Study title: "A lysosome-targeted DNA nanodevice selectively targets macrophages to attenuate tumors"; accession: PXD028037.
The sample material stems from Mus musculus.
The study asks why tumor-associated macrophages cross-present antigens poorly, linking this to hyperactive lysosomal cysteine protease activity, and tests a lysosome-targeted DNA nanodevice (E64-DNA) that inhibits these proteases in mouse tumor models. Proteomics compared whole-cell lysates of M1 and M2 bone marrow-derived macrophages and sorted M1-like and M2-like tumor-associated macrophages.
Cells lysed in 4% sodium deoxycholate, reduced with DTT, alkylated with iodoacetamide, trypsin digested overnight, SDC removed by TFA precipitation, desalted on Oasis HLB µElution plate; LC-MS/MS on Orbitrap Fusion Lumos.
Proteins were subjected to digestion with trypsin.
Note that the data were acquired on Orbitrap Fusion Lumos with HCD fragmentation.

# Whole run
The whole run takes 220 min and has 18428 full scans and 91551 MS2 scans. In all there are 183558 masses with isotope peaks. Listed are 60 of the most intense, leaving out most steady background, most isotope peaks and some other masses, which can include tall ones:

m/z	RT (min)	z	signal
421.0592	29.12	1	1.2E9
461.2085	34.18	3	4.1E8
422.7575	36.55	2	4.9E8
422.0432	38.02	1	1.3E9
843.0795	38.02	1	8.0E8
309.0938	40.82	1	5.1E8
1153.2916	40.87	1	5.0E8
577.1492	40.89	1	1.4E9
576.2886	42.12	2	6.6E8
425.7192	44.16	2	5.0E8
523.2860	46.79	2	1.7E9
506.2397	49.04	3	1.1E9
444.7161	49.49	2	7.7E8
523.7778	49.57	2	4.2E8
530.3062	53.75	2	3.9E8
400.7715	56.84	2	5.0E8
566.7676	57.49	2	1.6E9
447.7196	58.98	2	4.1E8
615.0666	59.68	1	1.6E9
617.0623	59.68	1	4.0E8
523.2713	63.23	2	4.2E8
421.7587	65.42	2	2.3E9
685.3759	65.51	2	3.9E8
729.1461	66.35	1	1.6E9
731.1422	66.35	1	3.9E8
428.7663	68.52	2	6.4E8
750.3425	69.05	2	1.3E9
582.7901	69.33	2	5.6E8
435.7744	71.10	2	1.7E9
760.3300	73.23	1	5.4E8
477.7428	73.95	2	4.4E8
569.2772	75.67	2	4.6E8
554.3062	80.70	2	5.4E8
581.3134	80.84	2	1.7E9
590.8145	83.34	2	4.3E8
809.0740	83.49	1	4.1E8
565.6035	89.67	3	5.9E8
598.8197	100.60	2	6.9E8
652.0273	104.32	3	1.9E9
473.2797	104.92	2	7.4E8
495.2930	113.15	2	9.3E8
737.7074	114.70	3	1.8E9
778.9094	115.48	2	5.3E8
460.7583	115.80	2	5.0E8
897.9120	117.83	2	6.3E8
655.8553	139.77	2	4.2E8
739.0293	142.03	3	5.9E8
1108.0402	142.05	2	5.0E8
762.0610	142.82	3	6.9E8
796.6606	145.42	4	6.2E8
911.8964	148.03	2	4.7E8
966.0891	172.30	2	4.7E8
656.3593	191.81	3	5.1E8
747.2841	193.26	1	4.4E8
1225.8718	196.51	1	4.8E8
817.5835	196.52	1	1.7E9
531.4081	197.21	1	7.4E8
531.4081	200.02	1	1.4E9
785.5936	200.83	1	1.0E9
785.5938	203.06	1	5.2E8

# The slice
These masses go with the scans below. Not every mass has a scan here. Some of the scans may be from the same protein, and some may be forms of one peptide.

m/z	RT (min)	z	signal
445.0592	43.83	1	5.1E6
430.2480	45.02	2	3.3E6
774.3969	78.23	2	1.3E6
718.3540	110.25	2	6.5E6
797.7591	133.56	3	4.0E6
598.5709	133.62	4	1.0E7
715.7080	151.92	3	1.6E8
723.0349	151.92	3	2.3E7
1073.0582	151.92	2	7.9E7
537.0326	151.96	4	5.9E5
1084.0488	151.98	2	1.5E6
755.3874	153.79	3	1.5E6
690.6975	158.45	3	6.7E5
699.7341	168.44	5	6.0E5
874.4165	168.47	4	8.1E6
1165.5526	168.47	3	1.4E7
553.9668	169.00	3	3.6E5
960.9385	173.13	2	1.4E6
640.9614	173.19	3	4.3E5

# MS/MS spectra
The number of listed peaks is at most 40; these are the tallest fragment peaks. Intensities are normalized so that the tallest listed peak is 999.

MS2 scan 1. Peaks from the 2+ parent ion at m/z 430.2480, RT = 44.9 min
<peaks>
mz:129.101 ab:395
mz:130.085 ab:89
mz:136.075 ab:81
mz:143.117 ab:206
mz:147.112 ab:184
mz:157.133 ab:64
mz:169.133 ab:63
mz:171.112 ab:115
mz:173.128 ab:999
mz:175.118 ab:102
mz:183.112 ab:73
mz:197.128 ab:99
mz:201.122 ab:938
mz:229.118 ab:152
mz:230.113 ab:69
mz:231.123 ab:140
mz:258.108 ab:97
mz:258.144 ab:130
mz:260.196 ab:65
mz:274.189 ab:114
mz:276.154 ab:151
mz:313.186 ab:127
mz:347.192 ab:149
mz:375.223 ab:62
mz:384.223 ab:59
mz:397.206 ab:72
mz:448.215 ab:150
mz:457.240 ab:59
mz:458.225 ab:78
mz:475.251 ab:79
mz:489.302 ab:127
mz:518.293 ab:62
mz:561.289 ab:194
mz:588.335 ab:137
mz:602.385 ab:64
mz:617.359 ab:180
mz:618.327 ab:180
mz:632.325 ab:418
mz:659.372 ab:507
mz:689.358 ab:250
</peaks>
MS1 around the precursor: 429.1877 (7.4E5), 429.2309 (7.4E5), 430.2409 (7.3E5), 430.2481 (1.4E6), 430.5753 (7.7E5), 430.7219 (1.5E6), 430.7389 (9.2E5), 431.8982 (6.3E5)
Peaks accounted for: 147.11 is y1 +K, 276.15 is y2 +E, 347.19 is y3 +A, 475.25 is y4 +Q, 588.34 is y5 +L, 659.37 is y6 +A, 201.12 is b2 +SL, 129.10 is y1-H2O, 130.09 is y1-NH3, 258.14 is y2-H2O, 457.24 is y4-H2O, 458.23 is y4-NH3, 183.11 is b2-H2O, 173.13 is a2, 313.19 is int ALQ, 384.22 is int ALQA
Potential peptides: {"SLALQAEK": "99%"}
Source protein: Tumor necrosis factor alpha-induced protein 8-like protein 2 (Tnfaip8l2, Q9D8Y7)

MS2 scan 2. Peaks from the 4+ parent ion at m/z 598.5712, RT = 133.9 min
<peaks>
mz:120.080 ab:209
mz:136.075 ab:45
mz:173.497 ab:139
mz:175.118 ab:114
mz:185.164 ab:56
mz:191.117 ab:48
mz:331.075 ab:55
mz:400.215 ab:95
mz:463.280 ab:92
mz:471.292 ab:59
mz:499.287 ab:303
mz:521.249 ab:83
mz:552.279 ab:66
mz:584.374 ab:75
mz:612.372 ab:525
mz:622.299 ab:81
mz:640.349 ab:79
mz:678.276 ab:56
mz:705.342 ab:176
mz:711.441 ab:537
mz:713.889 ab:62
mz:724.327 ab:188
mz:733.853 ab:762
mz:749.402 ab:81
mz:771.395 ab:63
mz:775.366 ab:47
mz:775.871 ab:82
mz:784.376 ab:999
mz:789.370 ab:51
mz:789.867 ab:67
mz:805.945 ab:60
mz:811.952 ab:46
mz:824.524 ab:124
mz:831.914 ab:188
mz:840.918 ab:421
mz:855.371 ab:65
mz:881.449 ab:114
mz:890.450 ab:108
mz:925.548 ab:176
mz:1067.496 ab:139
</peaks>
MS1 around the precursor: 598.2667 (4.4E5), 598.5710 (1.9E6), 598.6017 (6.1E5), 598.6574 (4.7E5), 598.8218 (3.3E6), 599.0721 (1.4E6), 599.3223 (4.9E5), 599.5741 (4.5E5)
Peaks accounted for: 175.12 is y1 +R, 521.25 is y4 +NTM, 622.30 is y5 +T, 1067.50 is y10, 705.34 is y12++ +WR, 733.85 is y13++ +G, 784.38 is y14++ +T, 840.92 is y15++ +L, 890.45 is y16++ +V, 400.22 is b4, 499.29 is b5 +V, 612.37 is b6 +I, 711.44 is b7 +V, 824.52 is b8 +L, 811.95 is b16++, 775.37 is y14-H2O++, 831.91 is y15-H2O++, 881.45 is y16-H2O++, 471.29 is a5, 584.37 is a6, 120.08 is immonium F, 775.87 is y14-H2O++ 13C
Potential peptides: {"KGDVVIVLTGWRPGSGFTNTMR": "99%"}
Source protein: Pyruvate kinase PKM (Pkm, P52480)

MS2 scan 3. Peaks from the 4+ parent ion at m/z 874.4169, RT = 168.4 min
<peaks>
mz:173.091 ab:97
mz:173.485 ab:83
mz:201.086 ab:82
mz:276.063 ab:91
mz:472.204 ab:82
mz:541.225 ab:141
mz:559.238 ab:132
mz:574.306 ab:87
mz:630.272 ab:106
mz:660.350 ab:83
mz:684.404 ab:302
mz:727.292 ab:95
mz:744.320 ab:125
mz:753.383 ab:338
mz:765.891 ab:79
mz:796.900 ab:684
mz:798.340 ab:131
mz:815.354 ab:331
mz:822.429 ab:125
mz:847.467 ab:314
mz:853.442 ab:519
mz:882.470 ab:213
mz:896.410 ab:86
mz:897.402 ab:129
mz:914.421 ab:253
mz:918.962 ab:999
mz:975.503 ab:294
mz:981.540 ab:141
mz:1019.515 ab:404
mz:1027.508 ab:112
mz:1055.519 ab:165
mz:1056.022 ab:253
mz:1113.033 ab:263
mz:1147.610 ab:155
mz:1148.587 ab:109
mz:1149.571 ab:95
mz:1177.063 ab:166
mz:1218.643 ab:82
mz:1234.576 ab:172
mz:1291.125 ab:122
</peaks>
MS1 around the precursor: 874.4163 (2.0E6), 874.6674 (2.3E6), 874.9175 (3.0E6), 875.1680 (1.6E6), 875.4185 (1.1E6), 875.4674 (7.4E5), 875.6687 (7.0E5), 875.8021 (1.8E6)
Peaks accounted for: 684.40 is y6, 847.47 is y7 +Y, 1019.52 is y9 +GD, 1147.61 is y10 +K, 574.31 is y10++, 1218.64 is y11 +A, 660.35 is y12++ +T, 753.38 is y14++ +GE, 796.90 is y15++ +S, 853.44 is y16++ +L, 918.96 is y17++ +M, 975.50 is y18++ +I, 1055.52 is y19++ +C[Carbamidomethyl], 1113.03 is y20++ +D, 1177.06 is y22++ +GA, 1234.58 is y23++ +D, 1291.13 is y24++ +L, 201.09 is b2 +AE, 559.24 is b6, 630.27 is b7 +A, 744.32 is b8 +N, 815.35 is b9 +A, 914.42 is b10 +V, 1027.51 is b11 +L, 541.23 is b6-H2O, 727.29 is b8-NH3, 896.41 is b10-H2O, 897.40 is b10-NH3, 173.09 is a2, 276.06 is int DC[Carbamidomethyl], 1056.02 is y19++ 13C
Potential peptides: {"AEGSDVANAVLDGADC[Carbamidomethyl]IMLSGETAKGDYPLEAVR": "99%"}
Source protein: Pyruvate kinase PKM (Pkm, P52480)

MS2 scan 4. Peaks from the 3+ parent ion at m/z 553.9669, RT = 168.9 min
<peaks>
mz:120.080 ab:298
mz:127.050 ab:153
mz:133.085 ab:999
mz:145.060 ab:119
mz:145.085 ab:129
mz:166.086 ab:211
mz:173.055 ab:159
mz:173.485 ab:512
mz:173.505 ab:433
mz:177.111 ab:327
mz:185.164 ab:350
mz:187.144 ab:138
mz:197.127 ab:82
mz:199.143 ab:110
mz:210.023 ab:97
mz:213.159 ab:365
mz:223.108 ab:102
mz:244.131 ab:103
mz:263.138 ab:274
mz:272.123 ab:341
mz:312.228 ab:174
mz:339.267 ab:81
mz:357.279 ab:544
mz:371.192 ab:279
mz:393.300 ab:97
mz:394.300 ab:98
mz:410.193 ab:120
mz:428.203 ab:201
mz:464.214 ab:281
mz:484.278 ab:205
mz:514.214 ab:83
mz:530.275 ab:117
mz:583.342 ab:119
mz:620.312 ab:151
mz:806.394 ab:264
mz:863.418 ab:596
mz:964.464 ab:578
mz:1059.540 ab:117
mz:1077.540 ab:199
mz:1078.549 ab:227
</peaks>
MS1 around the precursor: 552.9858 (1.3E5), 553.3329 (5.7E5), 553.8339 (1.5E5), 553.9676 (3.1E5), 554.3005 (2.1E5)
Peaks accounted for: 166.09 is y1 +F, 223.11 is y2 +G, 464.21 is y5 +PGS, 620.31 is y6 +R, 806.39 is y7 +W, 863.42 is y8 +G, 964.46 is y9 +T, 1077.54 is y10 +L, 173.06 is b2 +GD, 272.12 is b3 +V, 371.19 is b4 +V, 484.28 is b5 +I, 583.34 is b6 +V, 1059.54 is y10-H2O, 530.28 is y10-H2O++, 145.06 is a2, 244.13 is a3, 185.16 is int VI-CO, 199.14 is int VV, 213.16 is int VI, 312.23 is int VVI, 120.08 is immonium F, 1078.55 is y10 13C
Potential peptides: {"GDVVIVLTGWRPGSGF": "99%"}
Source protein: Pyruvate kinase PKM (Pkm, P52480)

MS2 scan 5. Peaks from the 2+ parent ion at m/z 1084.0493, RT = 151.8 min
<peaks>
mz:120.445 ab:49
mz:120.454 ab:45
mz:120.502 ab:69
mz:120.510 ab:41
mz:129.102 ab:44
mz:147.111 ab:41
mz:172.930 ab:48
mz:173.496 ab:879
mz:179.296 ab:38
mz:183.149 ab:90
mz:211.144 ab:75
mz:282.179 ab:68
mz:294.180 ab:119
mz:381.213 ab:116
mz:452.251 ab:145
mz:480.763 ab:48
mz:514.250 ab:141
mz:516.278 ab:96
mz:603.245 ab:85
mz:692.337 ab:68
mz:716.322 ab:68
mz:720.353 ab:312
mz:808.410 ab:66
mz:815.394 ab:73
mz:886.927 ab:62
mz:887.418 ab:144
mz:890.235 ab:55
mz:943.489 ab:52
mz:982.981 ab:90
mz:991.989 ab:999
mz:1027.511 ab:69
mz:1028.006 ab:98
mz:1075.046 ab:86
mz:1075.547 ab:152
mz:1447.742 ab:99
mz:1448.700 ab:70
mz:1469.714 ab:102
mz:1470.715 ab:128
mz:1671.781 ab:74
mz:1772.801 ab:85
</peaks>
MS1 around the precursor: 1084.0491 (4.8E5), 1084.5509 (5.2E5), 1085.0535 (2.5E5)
Peaks accounted for: 147.11 is y1 +K, 294.18 is y2 +F, 381.21 is y3 +S, 452.25 is y4 +A, 808.41 is y8, 1447.74 is y15, 1671.78 is y17 +SD[Cation:Na], 1772.80 is y18 +T, 886.93 is y18++, 991.99 is y20++ +PI, 1027.51 is y21++ +A, 282.18 is b3 +LAP, 720.35 is b7, 129.10 is y1-H2O, 516.28 is y11-H2O++, 982.98 is y20-H2O++, 1469.71 is b16-H2O, 1075.05 is precursor-H2O++, 1075.55 is precursor-NH3++, 183.15 is int PI-CO, 211.14 is int PI, 1028.01 is y21++ 13C, 1470.72 is b16-H2O 13C
Potential peptides: {"LAPITSDPTEAAAVGAVEASFK, carrying a sodium ion in place of a proton (+21.982 Da) at an undetermined site": "90%"}
Source protein: Pyruvate kinase PKM (Pkm, P52480)

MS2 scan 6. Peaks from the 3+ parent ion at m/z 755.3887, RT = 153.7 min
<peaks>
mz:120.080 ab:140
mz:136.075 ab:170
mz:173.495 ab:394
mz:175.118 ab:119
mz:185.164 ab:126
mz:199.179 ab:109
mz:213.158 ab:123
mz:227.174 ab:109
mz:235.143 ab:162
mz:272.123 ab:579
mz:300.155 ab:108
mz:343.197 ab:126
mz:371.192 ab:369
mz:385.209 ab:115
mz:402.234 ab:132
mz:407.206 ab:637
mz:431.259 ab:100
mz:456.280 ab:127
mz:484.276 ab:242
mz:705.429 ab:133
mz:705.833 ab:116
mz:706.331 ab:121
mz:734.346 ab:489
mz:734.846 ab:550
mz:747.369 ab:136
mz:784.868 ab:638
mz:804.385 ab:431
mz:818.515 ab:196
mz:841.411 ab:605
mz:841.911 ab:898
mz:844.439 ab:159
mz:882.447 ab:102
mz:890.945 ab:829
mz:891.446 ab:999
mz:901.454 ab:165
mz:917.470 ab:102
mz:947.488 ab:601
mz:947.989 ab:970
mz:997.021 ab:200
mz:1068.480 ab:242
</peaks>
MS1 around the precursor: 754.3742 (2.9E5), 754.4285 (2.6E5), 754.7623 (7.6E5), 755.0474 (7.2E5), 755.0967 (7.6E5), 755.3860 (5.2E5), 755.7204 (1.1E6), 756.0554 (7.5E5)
Compared with scan 4, the neutral mass is about 604.27 Da heavier. The peaks in common include scan 4's b3, b4 and b5. Shifted by that mass: scan 4's y5 to 1068.48 (y10 here).
Peaks accounted for: 175.12 is y1 +R, 407.21 is y3 +TM, 1068.48 is y10, 705.83 is y12++ +WR, 734.35 is y13++ +G, 784.87 is y14++ +T, 841.41 is y15++ +L, 890.95 is y16++ +V, 947.49 is y17++ +I, 997.02 is y18++ +V, 272.12 is b3 +GDV, 371.19 is b4 +V, 484.28 is b5 +I, 343.20 is a4, 456.28 is a5, 185.16 is int VI-CO, 213.16 is int VI, 120.08 is immonium F, 706.33 is y12++ 13C, 734.85 is y13++ 13C, 841.91 is y15++ 13C, 891.45 is y16++ 13C, 947.99 is y17++ 13C
Potential peptides: {"GDVVIVLTGWRPGSGFTN[Deamidated]TMR": "95%"}
Source protein: Pyruvate kinase PKM (Pkm, P52480)

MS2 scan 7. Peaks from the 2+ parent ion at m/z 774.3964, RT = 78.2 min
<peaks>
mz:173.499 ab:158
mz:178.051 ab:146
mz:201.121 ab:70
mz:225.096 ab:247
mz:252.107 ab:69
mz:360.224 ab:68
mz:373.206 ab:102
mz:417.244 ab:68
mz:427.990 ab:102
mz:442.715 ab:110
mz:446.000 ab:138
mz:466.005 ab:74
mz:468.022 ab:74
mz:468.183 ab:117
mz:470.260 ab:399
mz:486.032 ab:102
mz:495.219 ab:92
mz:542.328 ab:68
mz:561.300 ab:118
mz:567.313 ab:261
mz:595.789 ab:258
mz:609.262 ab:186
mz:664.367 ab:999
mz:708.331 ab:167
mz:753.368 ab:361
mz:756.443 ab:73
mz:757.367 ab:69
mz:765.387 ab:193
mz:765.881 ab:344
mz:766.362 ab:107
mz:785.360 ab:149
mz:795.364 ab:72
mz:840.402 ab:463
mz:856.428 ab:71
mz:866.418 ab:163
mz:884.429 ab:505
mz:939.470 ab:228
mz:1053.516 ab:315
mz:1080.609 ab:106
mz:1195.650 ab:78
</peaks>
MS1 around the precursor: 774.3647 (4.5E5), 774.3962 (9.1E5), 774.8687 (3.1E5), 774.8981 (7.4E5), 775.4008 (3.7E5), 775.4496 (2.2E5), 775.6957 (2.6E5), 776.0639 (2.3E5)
Peaks accounted for: 373.21 is y3 +PEK, 470.26 is y4 +P, 567.31 is y5 +P, 664.37 is y6 +P, 1080.61 is y10, 1195.65 is y11 +N[Deamidated], 225.10 is b2 +HS, 468.18 is b4 +QN[Deamidated], 785.36 is b7 +GFI, 884.43 is b8 +V, 442.72 is b8++, 866.42 is b8-H2O, 757.37 is a7, 856.43 is a8, 765.39 is precursor-H2O++, 765.88 is precursor-NH3++
Potential peptides: {"HSQN[Deamidated]GFIVPPPPEK": "99%"}
Source protein: Sorting nexin-1 (Snx1, Q9WV80)

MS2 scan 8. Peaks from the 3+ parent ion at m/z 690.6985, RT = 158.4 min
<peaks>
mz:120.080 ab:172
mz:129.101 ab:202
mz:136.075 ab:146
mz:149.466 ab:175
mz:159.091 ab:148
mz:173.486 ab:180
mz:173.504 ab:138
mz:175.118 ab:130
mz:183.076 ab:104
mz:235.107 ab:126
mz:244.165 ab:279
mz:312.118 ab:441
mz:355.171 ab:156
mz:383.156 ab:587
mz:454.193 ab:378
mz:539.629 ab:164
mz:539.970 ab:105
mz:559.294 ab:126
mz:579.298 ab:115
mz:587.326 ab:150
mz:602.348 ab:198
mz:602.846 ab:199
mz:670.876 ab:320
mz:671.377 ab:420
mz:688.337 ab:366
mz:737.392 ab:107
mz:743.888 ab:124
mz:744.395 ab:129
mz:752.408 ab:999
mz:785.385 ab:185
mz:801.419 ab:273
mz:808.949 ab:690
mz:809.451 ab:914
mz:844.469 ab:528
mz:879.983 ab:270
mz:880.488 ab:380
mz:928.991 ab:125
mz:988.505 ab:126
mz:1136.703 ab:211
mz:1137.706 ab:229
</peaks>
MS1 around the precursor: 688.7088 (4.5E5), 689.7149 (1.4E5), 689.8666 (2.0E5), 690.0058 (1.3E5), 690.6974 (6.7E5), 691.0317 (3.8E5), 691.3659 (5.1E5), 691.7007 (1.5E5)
Peaks accounted for: 175.12 is y1 +R, 602.35 is y9++, 670.88 is y10++ +H, 752.41 is y11++ +Y, 808.95 is y12++ +I, 844.47 is y13++ +A, 879.98 is y14++ +A, 312.12 is b3 +EAE[Dehydrated], 383.16 is b4 +A, 454.19 is b5 +A, 743.89 is y11-NH3++, 183.08 is b2-H2O, 120.08 is immonium F, 136.08 is immonium Y, 602.85 is y9++ 13C, 671.38 is y10++ 13C, 744.40 is y11-NH3++ 13C, 809.45 is y12++ 13C, 880.49 is y14++ 13C
Potential peptides: {"EAE[Dehydrated]AAIYHLQLFEELRR": "45%", "E[Dehydrated]AEAAIYHLQLFEELRR": "40%"}
The fragments leave the site open.
Source protein: Pyruvate kinase PKM (Pkm, P52480)

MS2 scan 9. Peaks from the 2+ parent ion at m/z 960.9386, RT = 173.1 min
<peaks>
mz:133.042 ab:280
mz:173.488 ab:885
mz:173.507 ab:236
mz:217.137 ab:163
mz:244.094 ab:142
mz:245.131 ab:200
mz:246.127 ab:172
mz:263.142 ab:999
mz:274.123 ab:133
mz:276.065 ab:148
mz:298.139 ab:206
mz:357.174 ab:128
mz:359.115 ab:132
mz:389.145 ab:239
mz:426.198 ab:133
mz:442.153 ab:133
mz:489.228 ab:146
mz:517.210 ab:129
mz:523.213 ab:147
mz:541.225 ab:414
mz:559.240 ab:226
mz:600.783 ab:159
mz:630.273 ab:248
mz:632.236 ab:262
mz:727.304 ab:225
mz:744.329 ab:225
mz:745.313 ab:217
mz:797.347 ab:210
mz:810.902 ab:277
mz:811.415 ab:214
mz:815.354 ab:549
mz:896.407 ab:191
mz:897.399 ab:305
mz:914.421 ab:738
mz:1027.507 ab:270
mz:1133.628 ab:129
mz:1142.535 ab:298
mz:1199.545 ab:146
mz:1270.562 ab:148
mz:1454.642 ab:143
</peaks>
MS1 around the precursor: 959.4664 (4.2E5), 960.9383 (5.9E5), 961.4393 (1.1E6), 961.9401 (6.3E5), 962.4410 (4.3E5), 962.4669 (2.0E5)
Relative to scan 3, this peptide measures about 1573.78 Da lighter. Recurring here: scan 3's b6, b7, b9, b10 and b11.
Peaks accounted for: 263.14 is y2 +ML, 559.24 is b6, 630.27 is b7 +A, 815.35 is b9 +NA, 914.42 is b10 +V, 1027.51 is b11 +L, 1142.54 is b12 +D, 1199.55 is b13 +G, 245.13 is y2-H2O, 442.15 is b5-H2O, 541.23 is b6-H2O, 797.35 is b9-H2O, 896.41 is b10-H2O, 897.40 is b10-NH3, 244.09 is int DGA, 246.13 is int C[Carbamidomethyl]I-CO, 274.12 is int C[Carbamidomethyl]I, 276.07 is int DC[Carbamidomethyl], 133.04 is immonium C(cam)
Potential peptides: {"AEGSDVANAVLDGADC[Carbamidomethyl]IML": "99%"}
Source protein: Pyruvate kinase PKM (Pkm, P52480)

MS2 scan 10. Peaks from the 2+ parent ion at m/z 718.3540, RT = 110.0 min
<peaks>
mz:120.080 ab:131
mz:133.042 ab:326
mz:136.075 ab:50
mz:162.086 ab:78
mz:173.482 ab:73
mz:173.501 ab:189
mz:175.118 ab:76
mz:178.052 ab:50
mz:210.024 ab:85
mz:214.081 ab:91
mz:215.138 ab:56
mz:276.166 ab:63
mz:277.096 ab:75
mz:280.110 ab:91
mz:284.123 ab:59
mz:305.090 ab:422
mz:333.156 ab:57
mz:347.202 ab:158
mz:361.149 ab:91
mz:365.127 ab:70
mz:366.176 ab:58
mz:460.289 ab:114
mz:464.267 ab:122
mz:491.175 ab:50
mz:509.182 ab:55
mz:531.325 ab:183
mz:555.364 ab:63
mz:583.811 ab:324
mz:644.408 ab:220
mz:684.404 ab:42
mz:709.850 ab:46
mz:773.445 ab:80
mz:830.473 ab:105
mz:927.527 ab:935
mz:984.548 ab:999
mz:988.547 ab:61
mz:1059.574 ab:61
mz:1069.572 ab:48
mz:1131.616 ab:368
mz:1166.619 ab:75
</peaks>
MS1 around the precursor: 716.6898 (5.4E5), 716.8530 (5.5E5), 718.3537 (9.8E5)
Peaks accounted for: 175.12 is y1 +R, 276.17 is y2 +T, 347.20 is y3 +A, 460.29 is y4 +L, 531.33 is y5 +A, 644.41 is y6 +L, 773.45 is y7 +E, 830.47 is y8 +G, 927.53 is y9 +P, 464.27 is y9++, 984.55 is y10 +G, 1131.62 is y11 +F, 305.09 is b3 +SGC[Carbamidomethyl], 509.18 is b5 +FG, 491.18 is b5-H2O, 277.10 is a3, 284.12 is int PGE, 365.13 is int GC[Carbamidomethyl]F, 120.08 is immonium F, 133.04 is immonium C(cam)
Potential peptides: {"SGC[Carbamidomethyl]FGPGELALATR": "99%"}
Source protein: Tumor necrosis factor alpha-induced protein 8-like protein 2 (Tnfaip8l2, Q9D8Y7)

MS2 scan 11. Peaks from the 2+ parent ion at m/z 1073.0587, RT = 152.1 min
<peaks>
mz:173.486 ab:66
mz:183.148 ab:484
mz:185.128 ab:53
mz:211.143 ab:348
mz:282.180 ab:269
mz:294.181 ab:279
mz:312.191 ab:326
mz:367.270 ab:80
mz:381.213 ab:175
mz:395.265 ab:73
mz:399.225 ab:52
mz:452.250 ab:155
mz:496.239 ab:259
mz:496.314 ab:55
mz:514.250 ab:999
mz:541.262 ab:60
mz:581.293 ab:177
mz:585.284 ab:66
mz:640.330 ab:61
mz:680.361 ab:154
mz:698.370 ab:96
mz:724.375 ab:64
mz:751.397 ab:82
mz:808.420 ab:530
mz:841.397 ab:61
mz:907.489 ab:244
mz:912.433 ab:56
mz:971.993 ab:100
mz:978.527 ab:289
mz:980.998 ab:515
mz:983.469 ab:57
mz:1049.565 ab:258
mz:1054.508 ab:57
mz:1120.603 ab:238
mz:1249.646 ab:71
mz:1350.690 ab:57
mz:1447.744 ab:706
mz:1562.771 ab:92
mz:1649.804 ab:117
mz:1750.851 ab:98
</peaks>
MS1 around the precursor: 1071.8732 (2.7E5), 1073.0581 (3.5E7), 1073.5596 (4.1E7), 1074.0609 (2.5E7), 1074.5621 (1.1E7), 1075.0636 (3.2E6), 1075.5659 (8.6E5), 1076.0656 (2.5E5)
Relative to scan 5, the neutral mass is about 21.98 Da lighter. Shared peaks include that scan's b3, y2, y3, y4, y8 and y15. Moved by the same mass, divided by the ion's charge: scan 5's b7 to 698.37, y17 to 1649.80, y18 to 1750.85, y20++ to 981.00.
Peaks accounted for: 294.18 is y2 +FK, 381.21 is y3 +S, 452.25 is y4 +A, 581.29 is y5 +E, 680.36 is y6 +V, 751.40 is y7 +A, 808.42 is y8 +G, 907.49 is y9 +V, 978.53 is y10 +A, 1049.57 is y11 +A, 1120.60 is y12 +A, 1249.65 is y13 +E, 1350.69 is y14 +T, 1447.74 is y15 +P, 724.38 is y15++, 1562.77 is y16 +D, 1649.80 is y17 +S, 1750.85 is y18 +T, 981.00 is y20++ +PI, 185.13 is b2 +LA, 282.18 is b3 +P, 395.27 is b4 +I, 496.31 is b5 +T, 698.37 is b7 +SD, 971.99 is y20-H2O++, 367.27 is a4, 183.15 is int PI-CO, 211.14 is int PI, 312.19 is int PIT, 399.23 is int PITS, 514.25 is int PITSD, 541.26 is int PTEAAA
Potential peptides: {"LAPITSDPTEAAAVGAVEASFK": "99%"}
Source protein: Pyruvate kinase PKM (Pkm, P52480)

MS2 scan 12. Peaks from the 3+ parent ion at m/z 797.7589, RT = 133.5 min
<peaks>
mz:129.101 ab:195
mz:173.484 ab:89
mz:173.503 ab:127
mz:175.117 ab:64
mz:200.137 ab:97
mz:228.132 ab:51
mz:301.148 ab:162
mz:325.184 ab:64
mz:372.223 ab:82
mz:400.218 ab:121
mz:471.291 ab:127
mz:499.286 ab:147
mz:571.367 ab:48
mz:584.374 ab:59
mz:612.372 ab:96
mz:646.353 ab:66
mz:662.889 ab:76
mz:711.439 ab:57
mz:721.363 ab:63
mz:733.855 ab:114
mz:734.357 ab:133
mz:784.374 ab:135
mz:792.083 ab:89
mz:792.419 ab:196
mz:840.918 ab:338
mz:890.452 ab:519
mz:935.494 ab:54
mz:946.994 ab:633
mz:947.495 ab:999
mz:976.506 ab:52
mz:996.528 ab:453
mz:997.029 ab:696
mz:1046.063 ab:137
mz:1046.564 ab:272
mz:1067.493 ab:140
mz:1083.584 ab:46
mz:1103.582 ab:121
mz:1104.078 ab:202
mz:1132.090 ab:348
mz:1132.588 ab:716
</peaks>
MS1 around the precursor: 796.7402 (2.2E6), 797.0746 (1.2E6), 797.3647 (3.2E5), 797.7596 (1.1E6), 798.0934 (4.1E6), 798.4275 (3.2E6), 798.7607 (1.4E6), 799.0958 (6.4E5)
Same neutral mass as scan 2, in a different charge state and at about the same time. The peaks in common include that scan's b6, b7, y1, y10, y13++, y14++, y15++ and y16++.
Peaks accounted for: 175.12 is y1 +R, 1067.49 is y10, 733.86 is y13++ +GWR, 784.37 is y14++ +T, 840.92 is y15++ +L, 890.45 is y16++ +V, 946.99 is y17++ +I, 996.53 is y18++ +V, 1046.06 is y19++ +V, 1103.58 is y20++ +D, 1132.09 is y21++ +G, 301.15 is b3 +KGD, 400.22 is b4 +V, 499.29 is b5 +V, 612.37 is b6 +I, 711.44 is b7 +V, 662.89 is b12++, 372.22 is a4, 471.29 is a5, 584.37 is a6, 792.08 is precursor-NH3+++, 734.36 is y13++ 13C, 792.42 is precursor-NH3+++ 13C, 947.50 is y17++ 13C, 997.03 is y18++ 13C, 1046.56 is y19++ 13C, 1104.08 is y20++ 13C, 1132.59 is y21++ 13C
Potential peptides: {"KGDVVIVLTGWRPGSGFTNTMR": "99%"}
Source protein: Pyruvate kinase PKM (Pkm, P52480)

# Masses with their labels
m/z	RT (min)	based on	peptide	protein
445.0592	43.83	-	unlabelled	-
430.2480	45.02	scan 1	SLALQAEK	Tnfaip8l2
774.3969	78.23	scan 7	HSQN[Deamidated]GFIVPPPPEK	Snx1
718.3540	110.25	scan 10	SGC[Carbamidomethyl]FGPGELALATR	Tnfaip8l2
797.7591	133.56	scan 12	KGDVVIVLTGWRPGSGFTNTMR	Pkm
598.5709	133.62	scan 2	KGDVVIVLTGWRPGSGFTNTMR	Pkm
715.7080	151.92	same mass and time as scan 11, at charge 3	LAPITSDPTEAAAVGAVEASFK	Pkm
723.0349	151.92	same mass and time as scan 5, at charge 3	LAPITSDPTEAAAVGAVEASFK + a sodium ion in place of a proton (+21.982 Da) (site open)	Pkm
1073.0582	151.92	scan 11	LAPITSDPTEAAAVGAVEASFK	Pkm
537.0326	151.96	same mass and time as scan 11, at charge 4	LAPITSDPTEAAAVGAVEASFK	Pkm
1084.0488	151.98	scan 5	LAPITSDPTEAAAVGAVEASFK and a sodium ion in place of a proton (+21.982 Da), position not fixed by the fragments	Pkm
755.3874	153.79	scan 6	GDVVIVLTGWRPGSGFTN[Deamidated]TMR	Pkm
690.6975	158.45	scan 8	EAE[Dehydrated]AAIYHLQLFEELRR (site uncertain)	Pkm
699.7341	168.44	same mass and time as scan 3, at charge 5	AEGSDVANAVLDGADC[Carbamidomethyl]IMLSGETAKGDYPLEAVR	Pkm
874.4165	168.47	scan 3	AEGSDVANAVLDGADC[Carbamidomethyl]IMLSGETAKGDYPLEAVR	Pkm
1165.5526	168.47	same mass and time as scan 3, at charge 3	AEGSDVANAVLDGADC[Carbamidomethyl]IMLSGETAKGDYPLEAVR	Pkm
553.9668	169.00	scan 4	GDVVIVLTGWRPGSGF	Pkm
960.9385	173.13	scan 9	AEGSDVANAVLDGADC[Carbamidomethyl]IML	Pkm
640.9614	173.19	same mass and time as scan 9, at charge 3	AEGSDVANAVLDGADC[Carbamidomethyl]IML	Pkm

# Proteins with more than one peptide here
- Scans 1 and 10: 2 peptides of Tumor necrosis factor alpha-induced protein 8-like protein 2 (Tnfaip8l2, Q9D8Y7). These scans cover residues 8-15 and 76-89 of its 184 residues.
- Scans 2, 3, 4, 5, 6, 8, 9, 11 and 12: 7 peptides of Pyruvate kinase PKM (Pkm, P52480). These scans cover residues 343-376, 384-422 and 505-526 of its 531 residues.